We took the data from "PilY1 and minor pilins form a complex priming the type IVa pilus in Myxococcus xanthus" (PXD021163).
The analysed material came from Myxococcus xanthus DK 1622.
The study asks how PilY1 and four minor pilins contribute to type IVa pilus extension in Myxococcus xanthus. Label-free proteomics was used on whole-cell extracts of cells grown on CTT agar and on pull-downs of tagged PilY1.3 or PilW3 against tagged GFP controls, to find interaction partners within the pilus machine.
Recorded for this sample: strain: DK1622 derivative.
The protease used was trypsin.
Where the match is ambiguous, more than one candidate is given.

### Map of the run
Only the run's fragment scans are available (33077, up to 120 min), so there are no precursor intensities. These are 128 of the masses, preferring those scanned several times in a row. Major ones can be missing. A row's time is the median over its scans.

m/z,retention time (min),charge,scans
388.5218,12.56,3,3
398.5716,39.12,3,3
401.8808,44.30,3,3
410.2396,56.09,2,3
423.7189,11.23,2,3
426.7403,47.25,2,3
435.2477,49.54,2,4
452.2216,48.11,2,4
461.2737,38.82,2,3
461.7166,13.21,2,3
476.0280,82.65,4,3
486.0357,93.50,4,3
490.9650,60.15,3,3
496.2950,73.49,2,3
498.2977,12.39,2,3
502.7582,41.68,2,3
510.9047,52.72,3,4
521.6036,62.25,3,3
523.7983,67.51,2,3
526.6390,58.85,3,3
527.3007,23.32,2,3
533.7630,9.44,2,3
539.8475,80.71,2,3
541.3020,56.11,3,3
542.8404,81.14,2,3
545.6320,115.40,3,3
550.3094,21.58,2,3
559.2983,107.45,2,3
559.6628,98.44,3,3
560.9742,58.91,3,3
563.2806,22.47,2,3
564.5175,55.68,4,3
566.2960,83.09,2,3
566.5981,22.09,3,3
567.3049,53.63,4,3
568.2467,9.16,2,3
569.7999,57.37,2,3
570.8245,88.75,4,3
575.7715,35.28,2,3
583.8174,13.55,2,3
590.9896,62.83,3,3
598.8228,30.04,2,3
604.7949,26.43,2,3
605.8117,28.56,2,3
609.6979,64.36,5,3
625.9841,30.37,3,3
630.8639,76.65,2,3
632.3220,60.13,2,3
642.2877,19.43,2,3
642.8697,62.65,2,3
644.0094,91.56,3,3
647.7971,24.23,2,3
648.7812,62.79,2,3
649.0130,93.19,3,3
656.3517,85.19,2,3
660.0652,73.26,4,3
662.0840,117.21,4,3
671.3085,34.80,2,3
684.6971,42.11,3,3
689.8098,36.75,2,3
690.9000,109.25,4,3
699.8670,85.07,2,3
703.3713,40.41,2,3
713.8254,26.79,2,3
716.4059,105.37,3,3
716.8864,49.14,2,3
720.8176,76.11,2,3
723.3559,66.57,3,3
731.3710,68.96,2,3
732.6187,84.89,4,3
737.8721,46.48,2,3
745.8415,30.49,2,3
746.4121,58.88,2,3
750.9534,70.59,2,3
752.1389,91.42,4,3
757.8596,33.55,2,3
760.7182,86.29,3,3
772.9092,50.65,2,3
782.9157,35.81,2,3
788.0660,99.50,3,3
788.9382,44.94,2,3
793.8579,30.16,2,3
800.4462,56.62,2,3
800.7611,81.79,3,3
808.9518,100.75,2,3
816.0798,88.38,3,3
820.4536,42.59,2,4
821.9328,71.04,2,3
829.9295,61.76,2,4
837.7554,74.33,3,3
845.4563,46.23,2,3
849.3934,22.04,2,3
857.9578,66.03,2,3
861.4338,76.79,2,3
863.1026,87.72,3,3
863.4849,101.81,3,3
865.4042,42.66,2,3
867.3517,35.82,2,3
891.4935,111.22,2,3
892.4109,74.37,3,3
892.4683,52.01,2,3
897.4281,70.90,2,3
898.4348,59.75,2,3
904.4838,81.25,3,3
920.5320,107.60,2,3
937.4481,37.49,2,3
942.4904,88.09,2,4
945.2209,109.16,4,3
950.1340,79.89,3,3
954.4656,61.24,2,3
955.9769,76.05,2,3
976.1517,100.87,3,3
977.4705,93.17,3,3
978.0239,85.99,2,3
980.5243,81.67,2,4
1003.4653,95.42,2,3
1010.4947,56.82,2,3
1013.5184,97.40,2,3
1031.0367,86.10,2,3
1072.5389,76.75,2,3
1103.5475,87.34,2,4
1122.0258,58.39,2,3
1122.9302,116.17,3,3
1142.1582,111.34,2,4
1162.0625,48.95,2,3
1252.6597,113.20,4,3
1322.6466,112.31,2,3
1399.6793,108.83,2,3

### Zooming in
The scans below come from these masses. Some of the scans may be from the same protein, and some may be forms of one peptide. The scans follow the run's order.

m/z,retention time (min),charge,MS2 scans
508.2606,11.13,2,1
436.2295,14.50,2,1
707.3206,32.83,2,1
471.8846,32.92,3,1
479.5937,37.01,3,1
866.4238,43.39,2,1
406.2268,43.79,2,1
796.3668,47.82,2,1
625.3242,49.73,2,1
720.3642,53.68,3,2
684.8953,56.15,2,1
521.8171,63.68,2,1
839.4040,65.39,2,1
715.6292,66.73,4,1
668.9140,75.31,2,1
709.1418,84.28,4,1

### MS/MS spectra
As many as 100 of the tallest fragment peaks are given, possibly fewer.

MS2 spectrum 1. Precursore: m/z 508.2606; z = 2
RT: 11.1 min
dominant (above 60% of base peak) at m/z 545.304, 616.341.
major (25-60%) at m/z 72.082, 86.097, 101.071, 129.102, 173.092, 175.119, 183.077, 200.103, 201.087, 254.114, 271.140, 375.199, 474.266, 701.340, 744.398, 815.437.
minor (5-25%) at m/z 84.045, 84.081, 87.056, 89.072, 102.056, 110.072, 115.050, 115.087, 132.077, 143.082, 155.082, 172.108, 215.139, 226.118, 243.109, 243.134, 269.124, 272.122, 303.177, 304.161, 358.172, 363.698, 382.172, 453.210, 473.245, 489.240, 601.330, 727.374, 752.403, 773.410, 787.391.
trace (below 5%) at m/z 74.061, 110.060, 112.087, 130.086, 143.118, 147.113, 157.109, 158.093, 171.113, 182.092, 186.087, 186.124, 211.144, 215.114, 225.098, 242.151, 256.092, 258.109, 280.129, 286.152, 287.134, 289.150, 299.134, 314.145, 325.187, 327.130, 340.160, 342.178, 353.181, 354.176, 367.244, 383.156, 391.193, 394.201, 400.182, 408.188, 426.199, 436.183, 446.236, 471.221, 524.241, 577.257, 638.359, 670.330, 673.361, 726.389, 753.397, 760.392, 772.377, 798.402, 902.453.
Candidates: {"EAAQAAVAER": 0.99}
Protein: Cyclic nucleotide-binding domain protein (MXAN_4084, Q1D511)
Annotated peaks: 616.341 (y6) | 545.304 (y5) | 200.103 (int(AQ)) | 101.071 (imm Q) | 173.092 (a2) | 375.199 (y3) | 201.087 (b2) | 474.266 (y4) | 175.119 (y1) | 271.140 (int(AAQ)) | 183.077 (b2-H2O) | 744.398 (y7) | 815.437 (y8) | 72.082 (imm V) | 254.114 (b3-H2O) | 727.374 (y7-NH3) | 382.172 (b4-H2O) | 363.698 (y7-H2O^2+) | 453.210 (b5-H2O) | 84.045 (imm E-H2O) | 143.082 (int(AA)) | 102.056 (a1) | 115.087 (int(AA-CO)) | 272.122 (b3) | 358.172 (y3-NH3) | 304.161 (y2) | 172.108 (int(AQ-CO)) | 524.241 (b6-H2O) | 158.093 (y1-NH3) | 287.134 (y2-NH3) | 112.087 (imm R-NH3) | 157.109 (y1-H2O) | 242.151 (int(AAV)) | 471.221 (b5) | 383.156 (b4-NH3) | 342.178 (int(AAQA)) | 143.118 (int(AV-CO)) | 171.113 (int(AV)) | 400.182 (b4) | 286.152 (y2-H2O) | 726.389 (y7-H2O)
Probably co-isolated: GGQAPMPSNR/2 at m/z 507.74, with 115.050 (b2) | 243.109 (b3) | 314.145 (b4) | 473.245 (y4) | 701.340 (y6) | 772.377 (y7)

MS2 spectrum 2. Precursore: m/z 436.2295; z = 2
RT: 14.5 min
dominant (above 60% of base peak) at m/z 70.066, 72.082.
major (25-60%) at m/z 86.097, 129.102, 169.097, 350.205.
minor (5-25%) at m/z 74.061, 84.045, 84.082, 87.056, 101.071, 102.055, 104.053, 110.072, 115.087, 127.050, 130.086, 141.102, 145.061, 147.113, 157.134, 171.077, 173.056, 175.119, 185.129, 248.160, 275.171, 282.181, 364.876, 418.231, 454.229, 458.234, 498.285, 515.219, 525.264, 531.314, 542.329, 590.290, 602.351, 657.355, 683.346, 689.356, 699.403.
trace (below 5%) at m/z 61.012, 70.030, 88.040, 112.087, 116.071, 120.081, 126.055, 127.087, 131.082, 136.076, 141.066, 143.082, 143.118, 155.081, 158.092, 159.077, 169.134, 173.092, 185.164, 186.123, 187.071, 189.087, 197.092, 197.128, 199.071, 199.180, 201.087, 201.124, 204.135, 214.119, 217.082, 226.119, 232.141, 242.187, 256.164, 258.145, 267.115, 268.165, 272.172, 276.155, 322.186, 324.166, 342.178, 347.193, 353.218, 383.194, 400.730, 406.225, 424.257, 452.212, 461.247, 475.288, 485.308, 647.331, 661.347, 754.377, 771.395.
Candidates: {"GDPALAAEK": 0.99}
Protein: Cyclic nucleotide-binding domain protein (MXAN_4084, Q1D511)
Annotated peaks: 70.066 (imm P) | 86.097 (imm L/I) | 350.205 (y7^2+) | 129.102 (y1-H2O) | 84.082 (imm K-NH3) | 147.113 (y1) | 602.351 (y6) | 531.314 (y5) | 130.086 (y1-NH3) | 145.061 (a2) | 102.055 (imm E) | 173.056 (b2) | 84.045 (imm E-H2O) | 282.181 (int(PAL)) | 699.403 (y7) | 418.231 (y4) | 454.229 (b5) | 525.264 (b6) | 347.193 (y3) | 88.040 (imm D) | 258.145 (y2-H2O) | 424.257 (int(PALAA)) | 276.155 (y2) | 256.164 (int(ALA)) | 353.218 (int(PALA))

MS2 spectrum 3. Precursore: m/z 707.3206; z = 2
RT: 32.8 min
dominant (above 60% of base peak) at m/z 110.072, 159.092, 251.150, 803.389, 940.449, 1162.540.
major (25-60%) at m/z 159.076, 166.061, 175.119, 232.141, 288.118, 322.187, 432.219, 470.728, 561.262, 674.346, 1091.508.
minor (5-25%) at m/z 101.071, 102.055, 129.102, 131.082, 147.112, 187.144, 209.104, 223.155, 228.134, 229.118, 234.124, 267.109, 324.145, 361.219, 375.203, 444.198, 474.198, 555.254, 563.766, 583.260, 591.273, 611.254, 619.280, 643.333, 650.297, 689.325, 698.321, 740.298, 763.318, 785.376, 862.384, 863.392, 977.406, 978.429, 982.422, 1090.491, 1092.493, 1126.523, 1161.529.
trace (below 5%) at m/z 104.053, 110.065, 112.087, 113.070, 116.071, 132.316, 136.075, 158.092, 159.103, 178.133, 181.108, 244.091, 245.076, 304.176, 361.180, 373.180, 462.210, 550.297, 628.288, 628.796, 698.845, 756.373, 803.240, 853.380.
Candidates: {"SAEWHELEAEGR": 0.99}
Protein: Peptide deformylase (def, Q1CVW8)
Annotated peaks: 803.389 (y7) | 940.449 (y8) | 110.072 (imm H) | 159.092 (imm W) | 674.346 (y6) | 159.076 (b2) | 470.728 (y8^2+) | 232.141 (y2) | 288.118 (b3) | 175.119 (y1) | 432.219 (y4) | 561.262 (y5) | 131.082 (a2) | 611.254 (b5) | 740.298 (b6) | 324.145 (int(WH)) | 563.766 (y9^2+) | 583.260 (a5) | 1126.523 (y9) | 619.280 (y10-H2O^2+) | 474.198 (b4) | 555.254 (y9-NH3^2+) | 102.055 (imm E) | 267.109 (int(HE)) | 982.422 (b8) | 698.321 (precursor-H2O^2+) | 785.376 (y7-H2O) | 462.210 (y8-NH3^2+) | 853.380 (b7) | 158.092 (y1-NH3) | 361.180 (y3) | 112.087 (imm R-NH3) | 628.288 (y10^2+)
Probably co-isolated: IHALDVGDDDSVR/2 at m/z 706.35, with 251.150 (b2) | 322.187 (b3) | 361.219 (y3) | 550.297 (b5) | 591.273 (y5) | 763.318 (y7) | 862.384 (y8)

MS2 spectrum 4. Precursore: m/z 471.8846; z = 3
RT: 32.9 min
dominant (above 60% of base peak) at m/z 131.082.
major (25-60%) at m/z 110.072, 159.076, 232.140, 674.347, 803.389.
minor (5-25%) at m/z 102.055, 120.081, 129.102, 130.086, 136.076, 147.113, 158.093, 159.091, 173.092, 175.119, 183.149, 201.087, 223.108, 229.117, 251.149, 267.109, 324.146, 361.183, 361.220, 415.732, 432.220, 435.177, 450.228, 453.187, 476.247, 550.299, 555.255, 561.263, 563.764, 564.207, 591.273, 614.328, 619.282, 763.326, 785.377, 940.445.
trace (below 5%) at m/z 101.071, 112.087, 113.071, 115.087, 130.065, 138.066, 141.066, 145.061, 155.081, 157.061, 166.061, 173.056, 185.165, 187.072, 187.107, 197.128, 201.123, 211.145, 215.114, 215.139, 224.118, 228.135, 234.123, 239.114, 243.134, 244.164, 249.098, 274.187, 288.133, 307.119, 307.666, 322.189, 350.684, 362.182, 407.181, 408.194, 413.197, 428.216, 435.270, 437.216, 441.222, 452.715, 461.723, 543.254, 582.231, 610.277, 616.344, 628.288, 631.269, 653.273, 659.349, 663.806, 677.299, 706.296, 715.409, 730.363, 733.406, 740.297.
The same neutral mass as scan 3, in a different charge state and at about the same time. Shared peaks include scan 3's y3, y4, y5, y6, y7, y8, y9^2+ and y10^2+.
Candidates: {"SAEWHELEAEGR": 0.99}
Protein: Peptide deformylase (def, Q1CVW8)
Annotated peaks: 131.082 (a2) | 110.072 (imm H) | 159.076 (b2) | 803.389 (y7) | 674.347 (y6) | 232.140 (y2) | 432.220 (y4) | 175.119 (y1) | 561.263 (y5) | 102.055 (imm E) | 159.091 (imm W) | 453.187 (int(EWH)) | 324.146 (int(WH)) | 940.445 (y8) | 267.109 (int(HE)) | 619.282 (y10-H2O^2+) | 435.177 (int(EWH-H2O)) | 555.255 (y9-NH3^2+) | 563.764 (y9^2+) | 158.093 (y1-NH3) | 361.183 (y3) | 785.377 (y7-H2O) | 201.087 (int(AE)) | 173.092 (int(AE-CO)) | 543.254 (y5-H2O) | 628.288 (y10^2+) | 215.139 (int(EL-CO)) | 582.231 (int(EWHE)) | 249.098 (int(HE-H2O)) | 239.114 (int(HE-CO)) | 243.134 (int(EL)) | 663.806 (y11^2+) | 215.114 (y2-NH3) | 112.087 (imm R-NH3) | 740.297 (b6) | 461.723 (y8-H2O^2+) | 141.066 (b2-H2O) | 187.072 (int(EG))
Probably co-isolated: IHALDVGDDDSVR/3 at m/z 471.23, with 251.149 (b2) | 274.187 (y2) | 322.189 (b3) | 361.220 (y3) | 435.270 (b4) | 476.247 (y4) | 550.299 (b5) | 591.273 (y5) | 706.296 (y6) | 763.326 (y7)

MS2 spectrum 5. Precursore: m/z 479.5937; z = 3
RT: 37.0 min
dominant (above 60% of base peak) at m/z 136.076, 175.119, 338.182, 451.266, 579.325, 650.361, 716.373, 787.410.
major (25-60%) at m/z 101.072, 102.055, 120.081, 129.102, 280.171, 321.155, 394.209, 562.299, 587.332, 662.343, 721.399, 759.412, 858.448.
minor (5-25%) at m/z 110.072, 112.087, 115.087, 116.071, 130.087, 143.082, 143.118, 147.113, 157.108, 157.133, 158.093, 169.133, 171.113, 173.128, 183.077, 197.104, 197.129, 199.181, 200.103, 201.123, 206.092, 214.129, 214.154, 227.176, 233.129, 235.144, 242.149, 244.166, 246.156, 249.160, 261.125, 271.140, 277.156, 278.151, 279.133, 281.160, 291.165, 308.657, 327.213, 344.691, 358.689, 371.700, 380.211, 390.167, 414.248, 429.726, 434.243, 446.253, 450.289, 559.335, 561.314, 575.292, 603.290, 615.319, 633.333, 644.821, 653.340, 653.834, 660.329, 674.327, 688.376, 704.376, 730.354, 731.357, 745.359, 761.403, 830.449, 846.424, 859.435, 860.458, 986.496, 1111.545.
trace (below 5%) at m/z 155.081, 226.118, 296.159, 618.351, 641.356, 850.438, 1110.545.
Candidates: {"LGRPYEAAQLYR": 0.80, "LGRPYEAAQIYR": 0.15}
The I/L forms fit the peaks equally well.
Protein: Cyclic nucleotide-binding domain protein (MXAN_4084, Q1D511)
Annotated peaks (first sequence): 579.325 (y4) | 451.266 (y3) | 716.373 (b6) | 175.119 (y1) | 136.076 (imm Y) | 650.361 (y5) | 338.182 (y2) | 787.410 (b7) | 562.299 (y4-NH3) | 721.399 (y6) | 587.332 (b5) | 662.343 (y11^2+) | 101.072 (imm Q) | 759.412 (a7) | 394.209 (b7^2+) | 321.155 (y2-NH3) | 858.448 (b8) | 102.055 (imm E) | 327.213 (b3) | 115.087 (int(AA-CO)) | 358.689 (b6^2+) | 688.376 (a6) | 200.103 (int(AQ)) | 830.449 (a8) | 277.156 (int(LY)) | 249.160 (int(LY-CO)) | 233.129 (int(PY-CO)) | 559.335 (a5) | 143.082 (int(AA)) | 158.093 (y1-NH3) | 653.834 (y11-NH3^2+) | 561.314 (y4-H2O) | 633.333 (y5-NH3) | 653.340 (y11-H2O^2+) | 214.129 (int(GR)) | 261.125 (int(PY)) | 434.243 (y3-NH3) | 704.376 (y6-NH3) | 429.726 (b8^2+) | 112.087 (imm R-NH3) | 986.496 (b9) | 390.167 (int(PYE)) | 242.149 (int(QL)) | 157.108 (y1-H2O) | 171.113 (b2) | 214.154 (int(QL-CO)) | 271.140 (int(AAQ)) | 143.118 (a2) | 850.438 (y7)

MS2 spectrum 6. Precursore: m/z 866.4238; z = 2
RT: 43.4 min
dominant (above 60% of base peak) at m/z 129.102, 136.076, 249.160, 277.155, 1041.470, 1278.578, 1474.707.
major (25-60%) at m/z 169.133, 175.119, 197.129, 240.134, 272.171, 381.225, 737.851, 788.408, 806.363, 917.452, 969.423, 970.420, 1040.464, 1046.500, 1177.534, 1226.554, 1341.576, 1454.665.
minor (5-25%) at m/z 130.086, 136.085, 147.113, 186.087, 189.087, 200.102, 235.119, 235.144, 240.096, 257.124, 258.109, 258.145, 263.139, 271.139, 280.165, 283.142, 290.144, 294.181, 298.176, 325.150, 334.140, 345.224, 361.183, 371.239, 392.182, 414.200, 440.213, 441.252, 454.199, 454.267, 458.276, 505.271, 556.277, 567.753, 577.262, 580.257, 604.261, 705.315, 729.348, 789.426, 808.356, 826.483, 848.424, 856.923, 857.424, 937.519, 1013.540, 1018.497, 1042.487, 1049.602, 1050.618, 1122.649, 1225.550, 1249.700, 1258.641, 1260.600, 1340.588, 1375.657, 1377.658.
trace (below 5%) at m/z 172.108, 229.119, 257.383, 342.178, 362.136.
Candidates: {"KEPVTMEEGC[Carbamidomethyl]LSVPR": 0.99}
Protein: Peptide deformylase (def, Q1CVW8)
Annotated peaks: 1278.578 (y11) | 1474.707 (y13) | 737.851 (y13^2+) | 272.171 (y2) | 240.134 (b2-H2O) | 1177.534 (y10) | 175.119 (y1) | 917.452 (y8) | 1046.500 (y9) | 788.408 (y7) | 857.424 (precursor-H2O^2+) | 298.176 (int(PVT)) | 258.145 (b2) | 441.252 (y4-NH3) | 729.348 (y13-NH3^2+) | 458.276 (y4) | 454.267 (b4) | 1377.658 (y12) | 371.239 (y3) | 280.165 (int(PVT-H2O)) | 362.136 (int(TME))
Probably co-isolated: IYLDGQAYTTQDADR/2 at m/z 865.41, with 277.155 (b2) | 290.144 (y2) | 361.183 (y3) | 705.315 (y6) | 806.363 (y7) | 969.423 (y8) | 1040.464 (y9) | 1225.550 (y11)

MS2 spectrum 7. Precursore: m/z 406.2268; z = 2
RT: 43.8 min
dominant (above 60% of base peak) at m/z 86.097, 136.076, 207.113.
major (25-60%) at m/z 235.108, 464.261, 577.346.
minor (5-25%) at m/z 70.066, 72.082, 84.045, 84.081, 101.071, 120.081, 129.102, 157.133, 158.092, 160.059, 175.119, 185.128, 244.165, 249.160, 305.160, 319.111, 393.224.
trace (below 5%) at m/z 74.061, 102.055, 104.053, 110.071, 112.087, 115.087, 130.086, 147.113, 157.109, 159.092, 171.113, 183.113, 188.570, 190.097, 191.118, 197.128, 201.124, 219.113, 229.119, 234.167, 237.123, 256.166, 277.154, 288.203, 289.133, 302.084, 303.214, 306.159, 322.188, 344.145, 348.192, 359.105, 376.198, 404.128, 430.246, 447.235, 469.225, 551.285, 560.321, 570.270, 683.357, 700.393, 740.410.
Candidates: {"AYLAAFR": 0.99}
Protein: Glycosyl transferase, group 2 family protein (MXAN_4719, Q1D392)
Annotated peaks: 86.097 (imm L/I) | 207.113 (a2) | 136.076 (imm Y) | 577.346 (y5) | 464.261 (y4) | 235.108 (b2) | 175.119 (y1) | 120.081 (imm F) | 393.224 (y3) | 305.160 (y2-NH3) | 157.133 (int(LA-CO)) | 249.160 (int(YL-CO)) | 185.128 (int(LA)) | 158.092 (y1-NH3) | 322.188 (y2) | 376.198 (y3-NH3) | 740.410 (y6) | 348.192 (b3) | 256.166 (int(LAA)) | 219.113 (int(AF)) | 191.118 (int(AF-CO)) | 112.087 (imm R-NH3) | 560.321 (y5-NH3) | 447.235 (y4-NH3) | 277.154 (int(YL)) | 157.109 (y1-H2O)

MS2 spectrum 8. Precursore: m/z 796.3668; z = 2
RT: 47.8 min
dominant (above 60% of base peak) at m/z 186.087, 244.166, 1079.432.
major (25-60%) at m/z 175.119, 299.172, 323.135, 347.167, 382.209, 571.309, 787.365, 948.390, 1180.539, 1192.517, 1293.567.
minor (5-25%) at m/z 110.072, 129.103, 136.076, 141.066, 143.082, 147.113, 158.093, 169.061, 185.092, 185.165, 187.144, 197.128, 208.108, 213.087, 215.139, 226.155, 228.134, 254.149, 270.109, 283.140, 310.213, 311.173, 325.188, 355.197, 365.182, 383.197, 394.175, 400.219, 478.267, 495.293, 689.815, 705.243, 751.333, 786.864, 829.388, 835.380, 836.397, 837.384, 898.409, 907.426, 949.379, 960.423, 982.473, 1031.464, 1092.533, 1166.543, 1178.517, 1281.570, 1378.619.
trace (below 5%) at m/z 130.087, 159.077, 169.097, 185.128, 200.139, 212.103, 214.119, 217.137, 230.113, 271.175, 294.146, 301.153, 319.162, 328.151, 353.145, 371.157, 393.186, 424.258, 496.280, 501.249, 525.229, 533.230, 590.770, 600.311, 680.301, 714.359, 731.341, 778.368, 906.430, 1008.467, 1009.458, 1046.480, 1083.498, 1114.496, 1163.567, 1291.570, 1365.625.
Candidates: {"ANLTLMC[Carbamidomethyl]GC[Carbamidomethyl]PTEPK": 0.99}
Protein: Uncharacterized protein (MXAN_1493, Q1DC78)
Annotated peaks: 186.087 (b2) | 1079.432 (y9) | 244.166 (y2) | 948.390 (y8) | 571.309 (y5) | 1192.517 (y10) | 382.209 (b4-H2O) | 787.365 (precursor-H2O^2+) | 1293.567 (y11) | 299.172 (b3) | 355.197 (y3-H2O) | 129.103 (y1-H2O) | 215.139 (int(LT)) | 400.219 (b4) | 169.061 (b2-NH3) | 495.293 (b5-H2O) | 187.144 (int(LT-CO)) | 158.093 (a2) | 383.197 (b4-NH3) | 226.155 (y2-H2O) | 147.113 (y1) | 228.134 (int(NL)) | 197.128 (int(LT-H2O)) | 731.341 (y6) | 328.151 (int(PTE)) | 271.175 (a3) | 200.139 (int(NL-CO)) | 130.087 (y1-NH3) | 496.280 (b5-NH3)

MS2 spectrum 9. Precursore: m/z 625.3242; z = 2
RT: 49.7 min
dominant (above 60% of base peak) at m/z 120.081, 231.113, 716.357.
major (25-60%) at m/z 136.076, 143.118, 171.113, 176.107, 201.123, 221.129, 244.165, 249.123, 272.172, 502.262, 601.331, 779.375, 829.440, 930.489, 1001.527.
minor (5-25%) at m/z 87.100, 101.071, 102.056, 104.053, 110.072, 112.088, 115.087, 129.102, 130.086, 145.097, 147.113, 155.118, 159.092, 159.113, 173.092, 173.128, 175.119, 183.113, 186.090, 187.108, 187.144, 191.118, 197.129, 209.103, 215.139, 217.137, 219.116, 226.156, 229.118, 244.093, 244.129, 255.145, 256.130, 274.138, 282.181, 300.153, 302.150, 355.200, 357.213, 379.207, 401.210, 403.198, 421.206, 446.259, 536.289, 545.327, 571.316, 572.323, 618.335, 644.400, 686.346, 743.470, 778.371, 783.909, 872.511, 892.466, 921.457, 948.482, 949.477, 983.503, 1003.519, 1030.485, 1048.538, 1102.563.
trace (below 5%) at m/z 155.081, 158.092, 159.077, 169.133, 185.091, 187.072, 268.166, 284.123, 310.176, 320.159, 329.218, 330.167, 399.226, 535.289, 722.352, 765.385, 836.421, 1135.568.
Candidates: {"FTATLDVTEPR": 0.99}
Protein: Uncharacterized protein (MXAN_1493, Q1DC78)
Annotated peaks: 120.081 (imm F) | 716.357 (y6) | 231.113 (b2-H2O) | 272.172 (y2) | 221.129 (a2) | 1001.527 (y9) | 930.489 (y8) | 829.440 (y7) | 601.331 (y5) | 249.123 (b2) | 502.262 (y4) | 175.119 (y1) | 302.150 (b3-H2O) | 173.092 (int(TA)) | 187.144 (int(TL-CO)) | 255.145 (y2-NH3) | 403.198 (b4-H2O) | 215.139 (int(TL)) | 401.210 (y3) | 102.056 (imm E) | 229.118 (int(LD)) | 256.130 (int(TAT-H2O)) | 145.097 (int(TA-CO)) | 1102.563 (y10) | 197.129 (int(TL-H2O)) | 421.206 (b4) | 274.138 (int(TAT)) | 112.088 (imm R-NH3) | 158.092 (y1-NH3) | 320.159 (b3) | 330.167 (int(TLD)) | 155.081 (int(TA-H2O))
Probably co-isolated: LSVGIGADYQPK/2 at m/z 624.34, with 147.113 (y1) | 201.123 (b2) | 244.165 (y2) | 357.213 (b4) | 535.289 (y4) | 778.371 (y7) | 948.482 (y9)

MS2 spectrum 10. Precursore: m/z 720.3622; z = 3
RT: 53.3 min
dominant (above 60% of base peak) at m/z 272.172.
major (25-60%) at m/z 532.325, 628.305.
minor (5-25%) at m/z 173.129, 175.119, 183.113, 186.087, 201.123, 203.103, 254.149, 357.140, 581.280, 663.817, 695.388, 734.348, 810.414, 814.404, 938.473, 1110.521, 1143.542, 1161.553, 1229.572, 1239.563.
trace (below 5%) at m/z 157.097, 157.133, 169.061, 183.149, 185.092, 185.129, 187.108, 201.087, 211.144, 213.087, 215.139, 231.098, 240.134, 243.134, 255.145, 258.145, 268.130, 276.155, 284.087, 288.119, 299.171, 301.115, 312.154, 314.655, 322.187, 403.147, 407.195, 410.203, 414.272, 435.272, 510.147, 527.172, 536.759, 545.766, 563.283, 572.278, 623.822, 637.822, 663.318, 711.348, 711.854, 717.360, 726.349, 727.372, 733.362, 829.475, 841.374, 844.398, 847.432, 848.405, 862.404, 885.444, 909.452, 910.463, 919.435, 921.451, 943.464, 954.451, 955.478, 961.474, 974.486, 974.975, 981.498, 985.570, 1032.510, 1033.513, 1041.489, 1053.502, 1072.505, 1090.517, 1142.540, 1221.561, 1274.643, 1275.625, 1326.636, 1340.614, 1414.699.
Candidates: {"ELGQPHAEVEALASVPSGDPR": 0.99}
Protein: Cyclic nucleotide-binding domain protein (MXAN_4084, Q1D511)
Annotated peaks: 272.172 (y2) | 628.305 (y6) | 1161.553 (b11) | 175.119 (y1) | 581.280 (b11^2+) | 357.140 (int(PSGD)) | 814.404 (y8) | 1143.542 (b11-H2O) | 186.087 (int(GQ)) | 215.139 (a2) | 185.092 (int(PS)) | 185.129 (int(AL)) | 1414.699 (b14-H2O) | 1090.517 (b10) | 637.822 (b12^2+) | 727.372 (y7) | 885.444 (y9) | 1274.643 (b12) | 961.474 (b9) | 299.171 (int(LGQ)) | 844.398 (b8-H2O) | 545.766 (b10^2+) | 157.097 (int(PS-CO)) | 314.655 (y6^2+) | 943.464 (b9-H2O) | 862.404 (b8) | 410.203 (b4-H2O) | 157.133 (int(AL-CO)) | 1072.505 (b10-H2O) | 572.278 (b11-H2O^2+) | 243.134 (b2) | 255.145 (y2-NH3) | 213.087 (int(DP)) | 201.087 (int(AE)) | 240.134 (int(ASV-H2O)) | 258.145 (int(ASV)) | 536.759 (b10-H2O^2+) | 981.498 (y10-NH3) | 733.362 (b7) | 187.108 (int(SV))

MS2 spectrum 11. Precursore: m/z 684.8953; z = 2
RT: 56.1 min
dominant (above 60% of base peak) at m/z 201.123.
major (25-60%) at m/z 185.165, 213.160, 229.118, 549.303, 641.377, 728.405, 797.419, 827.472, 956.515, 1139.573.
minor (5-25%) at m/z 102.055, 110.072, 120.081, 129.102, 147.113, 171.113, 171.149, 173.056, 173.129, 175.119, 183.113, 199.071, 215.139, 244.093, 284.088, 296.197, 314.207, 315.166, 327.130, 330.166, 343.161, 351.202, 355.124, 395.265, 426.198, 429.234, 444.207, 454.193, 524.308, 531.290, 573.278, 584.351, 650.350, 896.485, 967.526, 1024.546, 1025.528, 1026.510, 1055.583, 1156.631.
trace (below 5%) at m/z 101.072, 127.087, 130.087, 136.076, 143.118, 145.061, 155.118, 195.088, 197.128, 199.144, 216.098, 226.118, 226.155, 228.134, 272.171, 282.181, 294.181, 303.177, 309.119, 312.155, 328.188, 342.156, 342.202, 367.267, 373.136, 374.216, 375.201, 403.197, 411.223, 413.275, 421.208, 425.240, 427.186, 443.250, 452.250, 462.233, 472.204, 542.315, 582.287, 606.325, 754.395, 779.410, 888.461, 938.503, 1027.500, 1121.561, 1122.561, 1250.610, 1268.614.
Candidates: {"LVTVEVSGPLAQR": 0.99}
Protein: Uncharacterized protein (MXAN_1493, Q1DC78)
Annotated peaks: 956.515 (y9) | 827.472 (y8) | 185.165 (a2) | 213.160 (b2) | 1156.631 (y11) | 296.197 (b3-H2O) | 314.207 (b3) | 102.055 (imm E) | 1055.583 (y10) | 175.119 (y1) | 330.166 (int(TVE)) | 584.351 (y5) | 395.265 (b4-H2O) | 524.308 (b5-H2O) | 429.234 (int(VTVE)) | 542.315 (b5) | 303.177 (y2) | 374.216 (y3) | 101.072 (imm Q) | 282.181 (int(PLA)) | 328.188 (int(VEV)) | 312.155 (int(TVE-H2O)) | 413.275 (b4) | 938.503 (y9-H2O)

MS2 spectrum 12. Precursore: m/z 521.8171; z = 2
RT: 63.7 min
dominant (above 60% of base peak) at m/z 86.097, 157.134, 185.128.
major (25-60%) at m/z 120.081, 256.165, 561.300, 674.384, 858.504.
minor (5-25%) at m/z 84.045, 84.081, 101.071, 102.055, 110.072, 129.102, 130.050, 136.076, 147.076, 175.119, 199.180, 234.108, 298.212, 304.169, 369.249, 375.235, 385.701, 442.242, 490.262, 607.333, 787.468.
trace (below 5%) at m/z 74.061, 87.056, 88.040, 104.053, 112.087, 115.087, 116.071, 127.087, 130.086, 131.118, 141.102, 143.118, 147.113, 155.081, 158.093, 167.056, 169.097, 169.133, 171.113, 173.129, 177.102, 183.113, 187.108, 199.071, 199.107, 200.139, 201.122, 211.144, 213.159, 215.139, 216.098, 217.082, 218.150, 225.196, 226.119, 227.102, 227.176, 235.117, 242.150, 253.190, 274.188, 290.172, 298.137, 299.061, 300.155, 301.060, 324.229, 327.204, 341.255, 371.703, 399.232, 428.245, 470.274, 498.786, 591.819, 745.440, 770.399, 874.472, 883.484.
Candidates: {"ALALLADTVR": 0.99}
Protein: Cyclic nucleotide-binding domain protein (MXAN_4084, Q1D511)
Annotated peaks: 86.097 (imm L/I) | 185.128 (b2) | 157.134 (a2) | 256.165 (b3) | 674.384 (y6) | 561.300 (y5) | 858.504 (y8) | 175.119 (y1) | 787.468 (y7) | 375.235 (y3) | 490.262 (y4) | 369.249 (b4) | 298.212 (int(LAL)) | 199.180 (int(LL-CO)) | 74.061 (imm T) | 341.255 (a4) | 217.082 (int(DT)) | 227.176 (int(LL)) | 201.122 (int(TV)) | 199.071 (int(DT-H2O)) | 274.188 (y2) | 300.155 (int(LAD)) | 112.087 (imm R-NH3) | 173.129 (int(TV-CO)) | 183.113 (int(TV-H2O)) | 158.093 (y1-NH3) | 88.040 (imm D)

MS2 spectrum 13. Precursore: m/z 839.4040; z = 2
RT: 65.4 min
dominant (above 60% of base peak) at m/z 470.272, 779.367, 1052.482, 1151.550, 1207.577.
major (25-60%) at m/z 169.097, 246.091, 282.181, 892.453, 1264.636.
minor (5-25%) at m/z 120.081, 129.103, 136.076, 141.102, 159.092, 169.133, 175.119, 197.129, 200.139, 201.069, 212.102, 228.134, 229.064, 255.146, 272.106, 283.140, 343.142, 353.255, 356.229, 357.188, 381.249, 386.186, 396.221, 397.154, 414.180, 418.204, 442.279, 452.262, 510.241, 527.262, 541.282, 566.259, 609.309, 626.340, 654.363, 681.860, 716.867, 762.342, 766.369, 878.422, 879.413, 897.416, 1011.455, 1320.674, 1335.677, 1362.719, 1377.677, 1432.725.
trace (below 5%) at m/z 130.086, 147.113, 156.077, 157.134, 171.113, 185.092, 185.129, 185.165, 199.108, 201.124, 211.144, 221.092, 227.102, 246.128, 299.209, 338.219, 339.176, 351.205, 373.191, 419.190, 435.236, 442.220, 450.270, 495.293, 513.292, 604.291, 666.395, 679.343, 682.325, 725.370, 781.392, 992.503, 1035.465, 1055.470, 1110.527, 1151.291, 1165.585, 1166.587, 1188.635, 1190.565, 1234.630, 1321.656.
Candidates: {"MNPALVC[Carbamidomethyl]IPTYNER": 0.90}
Protein: Glycosyl transferase, group 2 family protein (MXAN_4719, Q1D392)
Annotated peaks: 779.367 (y6) | 1052.482 (y8) | 1151.550 (y9) | 282.181 (int(PAL)) | 169.097 (int(PA)) | 1264.636 (y10) | 246.091 (b2) | 892.453 (y7) | 414.180 (b4) | 175.119 (y1) | 141.102 (int(PA-CO)) | 381.249 (int(PALV)) | 1432.725 (y12) | 527.262 (b5) | 397.154 (b4-NH3) | 716.867 (y12^2+) | 510.241 (b5-NH3) | 283.140 (int(NPA)) | 1335.677 (y11) | 396.221 (int(NPAL)) | 212.102 (int(NP)) | 343.142 (b3) | 541.282 (int(PALVC[Carbamidomethyl])) | 386.186 (a4) | 762.342 (y6-NH3) | 609.309 (b6-NH3) | 229.064 (b2-NH3) | 136.076 (imm Y) | 654.363 (int(PALVC[Carbamidomethyl]I)) | 418.204 (y3) | 185.129 (int(AL)) | 199.108 (int(PT)) | 373.191 (int(LVC[Carbamidomethyl])) | 1035.465 (y8-NH3) | 157.134 (int(AL-CO)) | 211.144 (int(IP)) | 171.113 (int(PT-CO))

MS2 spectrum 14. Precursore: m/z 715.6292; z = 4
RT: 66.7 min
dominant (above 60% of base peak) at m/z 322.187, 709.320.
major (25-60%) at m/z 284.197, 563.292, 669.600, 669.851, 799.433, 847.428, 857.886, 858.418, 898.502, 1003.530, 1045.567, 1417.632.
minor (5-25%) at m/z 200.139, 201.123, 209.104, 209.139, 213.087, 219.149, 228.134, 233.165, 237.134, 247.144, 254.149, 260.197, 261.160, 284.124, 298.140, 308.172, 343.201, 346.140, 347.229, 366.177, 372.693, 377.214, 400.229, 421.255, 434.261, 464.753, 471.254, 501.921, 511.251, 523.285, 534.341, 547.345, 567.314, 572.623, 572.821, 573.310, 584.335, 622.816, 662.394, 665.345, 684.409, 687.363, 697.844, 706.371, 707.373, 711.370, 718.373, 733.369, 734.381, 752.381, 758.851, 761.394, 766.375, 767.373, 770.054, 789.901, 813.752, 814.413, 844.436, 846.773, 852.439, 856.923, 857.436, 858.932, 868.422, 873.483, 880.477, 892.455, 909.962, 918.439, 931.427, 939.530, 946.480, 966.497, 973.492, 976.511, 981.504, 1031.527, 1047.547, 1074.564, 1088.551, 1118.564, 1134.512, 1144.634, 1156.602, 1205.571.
Candidates: {"LAHVLQHEIDHLDGHVFVDHLSSLK": 0.99}
Protein: Peptide deformylase (def, Q1CVW8)
Annotated peaks: 322.187 (b3) | 1045.567 (y9) | 669.851 (y12^2+) | 669.600 (y23^4+) | 858.418 (b15^2+) | 898.502 (y8) | 799.433 (y7) | 684.409 (y6) | 421.255 (b4) | 572.623 (b15^3+) | 852.439 (y15^2+) | 1144.634 (y10) | 846.773 (y22^3+) | 434.261 (y4) | 813.752 (y21^3+) | 711.370 (precursor-NH3^4+) | 761.394 (b13^2+) | 464.753 (b8^2+) | 789.901 (b14^2+) | 400.229 (b7^2+) | 909.962 (y16^2+) | 733.369 (y19^3+) | 981.504 (b17^2+) | 534.341 (b5) | 966.497 (y17^2+) | 892.455 (y23^3+) | 662.394 (b6) | 547.345 (y5) | 308.172 (int(AHV)) | 523.285 (y9^2+) | 752.381 (b13-H2O^2+) | 1088.551 (b19^2+) | 718.373 (y13-H2O^2+) | 260.197 (y2) | 572.821 (y10^2+) | 880.477 (y8-H2O) | 366.177 (int(IDH)) | 1156.602 (b10) | 347.229 (y3)

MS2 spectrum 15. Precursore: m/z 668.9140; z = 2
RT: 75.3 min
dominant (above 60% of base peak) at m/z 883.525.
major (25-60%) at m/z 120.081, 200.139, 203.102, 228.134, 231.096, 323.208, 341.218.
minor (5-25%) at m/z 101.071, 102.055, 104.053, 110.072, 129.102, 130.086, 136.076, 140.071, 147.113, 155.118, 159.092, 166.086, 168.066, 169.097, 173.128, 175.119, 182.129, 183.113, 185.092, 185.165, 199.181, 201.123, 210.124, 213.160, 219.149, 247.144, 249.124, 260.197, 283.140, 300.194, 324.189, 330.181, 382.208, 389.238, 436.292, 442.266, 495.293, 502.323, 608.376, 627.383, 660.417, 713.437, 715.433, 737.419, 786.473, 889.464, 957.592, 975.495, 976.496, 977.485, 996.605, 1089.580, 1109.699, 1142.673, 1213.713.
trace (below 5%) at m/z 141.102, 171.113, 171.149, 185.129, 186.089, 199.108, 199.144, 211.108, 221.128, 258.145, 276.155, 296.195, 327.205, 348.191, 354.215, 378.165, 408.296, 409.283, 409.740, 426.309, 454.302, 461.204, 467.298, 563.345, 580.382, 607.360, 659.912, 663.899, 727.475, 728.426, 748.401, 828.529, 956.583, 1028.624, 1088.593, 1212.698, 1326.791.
Candidates: {"QVLIPAGGVLLEK": 0.99}
Protein: Cyclic nucleotide-binding domain protein (MXAN_4084, Q1D511)
Annotated peaks: 883.525 (y9) | 341.218 (b3) | 228.134 (b2) | 200.139 (a2) | 323.208 (b3-H2O) | 147.113 (y1) | 129.102 (y1-H2O) | 210.124 (b2-H2O) | 495.293 (int(PAGGVL)) | 382.208 (int(PAGGV)) | 442.266 (y9^2+) | 1109.699 (y11) | 324.189 (b3-NH3) | 101.071 (a1) | 996.605 (y10) | 502.323 (y4) | 436.292 (b4-H2O) | 130.086 (y1-NH3) | 715.433 (y7) | 102.055 (imm E) | 283.140 (int(PAGG)) | 786.473 (y8) | 389.238 (y3) | 660.417 (precursor-H2O^2+ iso1) | 211.108 (b2-NH3) | 327.205 (int(GGVL)) | 659.912 (precursor-H2O^2+) | 276.155 (y2) | 258.145 (y2-H2O) | 426.309 (a4) | 454.302 (b4) | 186.089 (int(AGG))

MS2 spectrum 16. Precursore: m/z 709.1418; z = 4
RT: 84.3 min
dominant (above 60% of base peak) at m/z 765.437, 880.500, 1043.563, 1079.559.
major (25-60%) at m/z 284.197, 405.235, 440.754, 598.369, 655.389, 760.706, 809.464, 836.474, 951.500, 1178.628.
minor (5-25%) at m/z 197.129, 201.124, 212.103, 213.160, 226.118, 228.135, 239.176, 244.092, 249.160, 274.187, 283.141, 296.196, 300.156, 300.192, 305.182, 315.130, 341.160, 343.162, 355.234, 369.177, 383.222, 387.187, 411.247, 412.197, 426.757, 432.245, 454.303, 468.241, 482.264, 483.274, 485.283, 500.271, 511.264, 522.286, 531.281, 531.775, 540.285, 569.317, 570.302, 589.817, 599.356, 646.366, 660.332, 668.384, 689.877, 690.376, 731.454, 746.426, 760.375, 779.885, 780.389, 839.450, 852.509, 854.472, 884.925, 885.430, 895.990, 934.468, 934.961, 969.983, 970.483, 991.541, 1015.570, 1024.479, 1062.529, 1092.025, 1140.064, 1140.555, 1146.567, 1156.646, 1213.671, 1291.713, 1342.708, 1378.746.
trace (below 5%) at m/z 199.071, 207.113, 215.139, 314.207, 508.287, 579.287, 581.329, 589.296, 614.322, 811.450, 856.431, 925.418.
Candidates: {"RLNTLGPGAYLGEISLVQDAPVSAHVR": 0.99}
Protein: Cyclic nucleotide-binding domain protein (MXAN_4084, Q1D511)
Annotated peaks: 765.437 (y7) | 880.500 (b9) | 1043.563 (b10) | 1079.559 (y10) | 951.500 (y9) | 836.474 (y8) | 655.389 (b6) | 809.464 (b8) | 1178.628 (y11) | 440.754 (b9^2+) | 405.235 (b8^2+) | 598.369 (b5) | 569.317 (y5) | 839.450 (y16^2+) | 300.156 (int(LGE)) | 201.124 (int(IS)) | 1015.570 (a10) | 852.509 (a9) | 1342.708 (b13) | 690.376 (y13^2+ iso1) | 411.247 (y3) | 689.877 (y13^2+) | 531.775 (y10-NH3^2+) | 383.222 (y7^2+) | 1062.529 (y10-NH3) | 589.817 (y11^2+) | 387.187 (int(GEIS)) | 228.135 (int(LN)) | 485.283 (b4) | 1378.746 (y13) | 531.281 (y10-H2O^2+) | 522.286 (b10^2+) | 343.162 (int(VQD)) | 540.285 (y10^2+) | 1156.646 (b11) | 244.092 (int(QD)) | 1291.713 (y12) | 934.468 (y9-NH3) | 300.192 (int(SLV)) | 274.187 (y2) | 212.103 (int(GPG)) | 296.196 (int(ISL-H2O)) | 226.118 (int(PGA)) | 315.130 (int(QDA)) | 646.366 (y12^2+) | 1213.671 (b12) | 197.129 (int(PV)) | 895.990 (y17^2+) | 283.141 (int(GPGA)) | 213.160 (int(LV)) | 668.384 (y6) | 432.245 (b9-NH3^2+) | 215.139 (int(TL)) | 314.207 (int(ISL))
Probably co-isolated: AVIAVVPGWAVGGGHSLHVVC[Carbamidomethyl]DMTIASK/4 at m/z 708.62, with 284.197 (b3) | 305.182 (y3) | 355.234 (b4) | 454.303 (b5) | 925.418 (y8) | 1024.479 (y9)

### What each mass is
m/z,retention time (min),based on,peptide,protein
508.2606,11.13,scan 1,EAAQAAVAER,Cyclic nucleotide-binding domain protein (Q1D511)
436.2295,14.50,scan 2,GDPALAAEK,Cyclic nucleotide-binding domain protein (Q1D511)
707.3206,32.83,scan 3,SAEWHELEAEGR,def
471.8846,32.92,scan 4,SAEWHELEAEGR,def
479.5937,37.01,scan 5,LGRPYEAAQLYR (I or L uncertain),Cyclic nucleotide-binding domain protein (Q1D511)
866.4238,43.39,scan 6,KEPVTMEEGC[Carbamidomethyl]LSVPR,def
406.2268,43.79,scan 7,AYLAAFR,"Glycosyl transferase, group 2 family protein (Q1D392)"
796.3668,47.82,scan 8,ANLTLMC[Carbamidomethyl]GC[Carbamidomethyl]PTEPK,Uncharacterized protein (Q1DC78)
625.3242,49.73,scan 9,FTATLDVTEPR,Uncharacterized protein (Q1DC78)
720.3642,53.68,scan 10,ELGQPHAEVEALASVPSGDPR,Cyclic nucleotide-binding domain protein (Q1D511)
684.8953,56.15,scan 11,LVTVEVSGPLAQR,Uncharacterized protein (Q1DC78)
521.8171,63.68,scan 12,ALALLADTVR,Cyclic nucleotide-binding domain protein (Q1D511)
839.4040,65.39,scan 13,MNPALVC[Carbamidomethyl]IPTYNER,"Glycosyl transferase, group 2 family protein (Q1D392)"
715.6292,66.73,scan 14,LAHVLQHEIDHLDGHVFVDHLSSLK,def
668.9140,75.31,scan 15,QVLIPAGGVLLEK,Cyclic nucleotide-binding domain protein (Q1D511)
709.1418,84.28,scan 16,RLNTLGPGAYLGEISLVQDAPVSAHVR,Cyclic nucleotide-binding domain protein (Q1D511)

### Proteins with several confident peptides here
- Scans 1, 2, 5, 10, 12, 15 and 16: 7 peptides of Cyclic nucleotide-binding domain protein (MXAN_4084, Q1D511). These scans cover residues 53-62, 150-182, 203-212, 219-227, 285-297 and 324-350 of its 396 residues.
- Scans 3, 4, 6 and 14: 3 peptides of Peptide deformylase (def, Q1CVW8). These scans cover residues 79-93 and 112-148 of its 168 residues.
- Scans 7 and 13: 2 peptides of Glycosyl transferase, group 2 family protein (MXAN_4719, Q1D392). These scans cover residues 1-14 and 72-78 of its 234 residues.
- Scans 8, 9 and 11: 3 peptides of Uncharacterized protein (MXAN_1493, Q1DC78). These scans cover residues 102-125 and 182-195 of its 267 residues.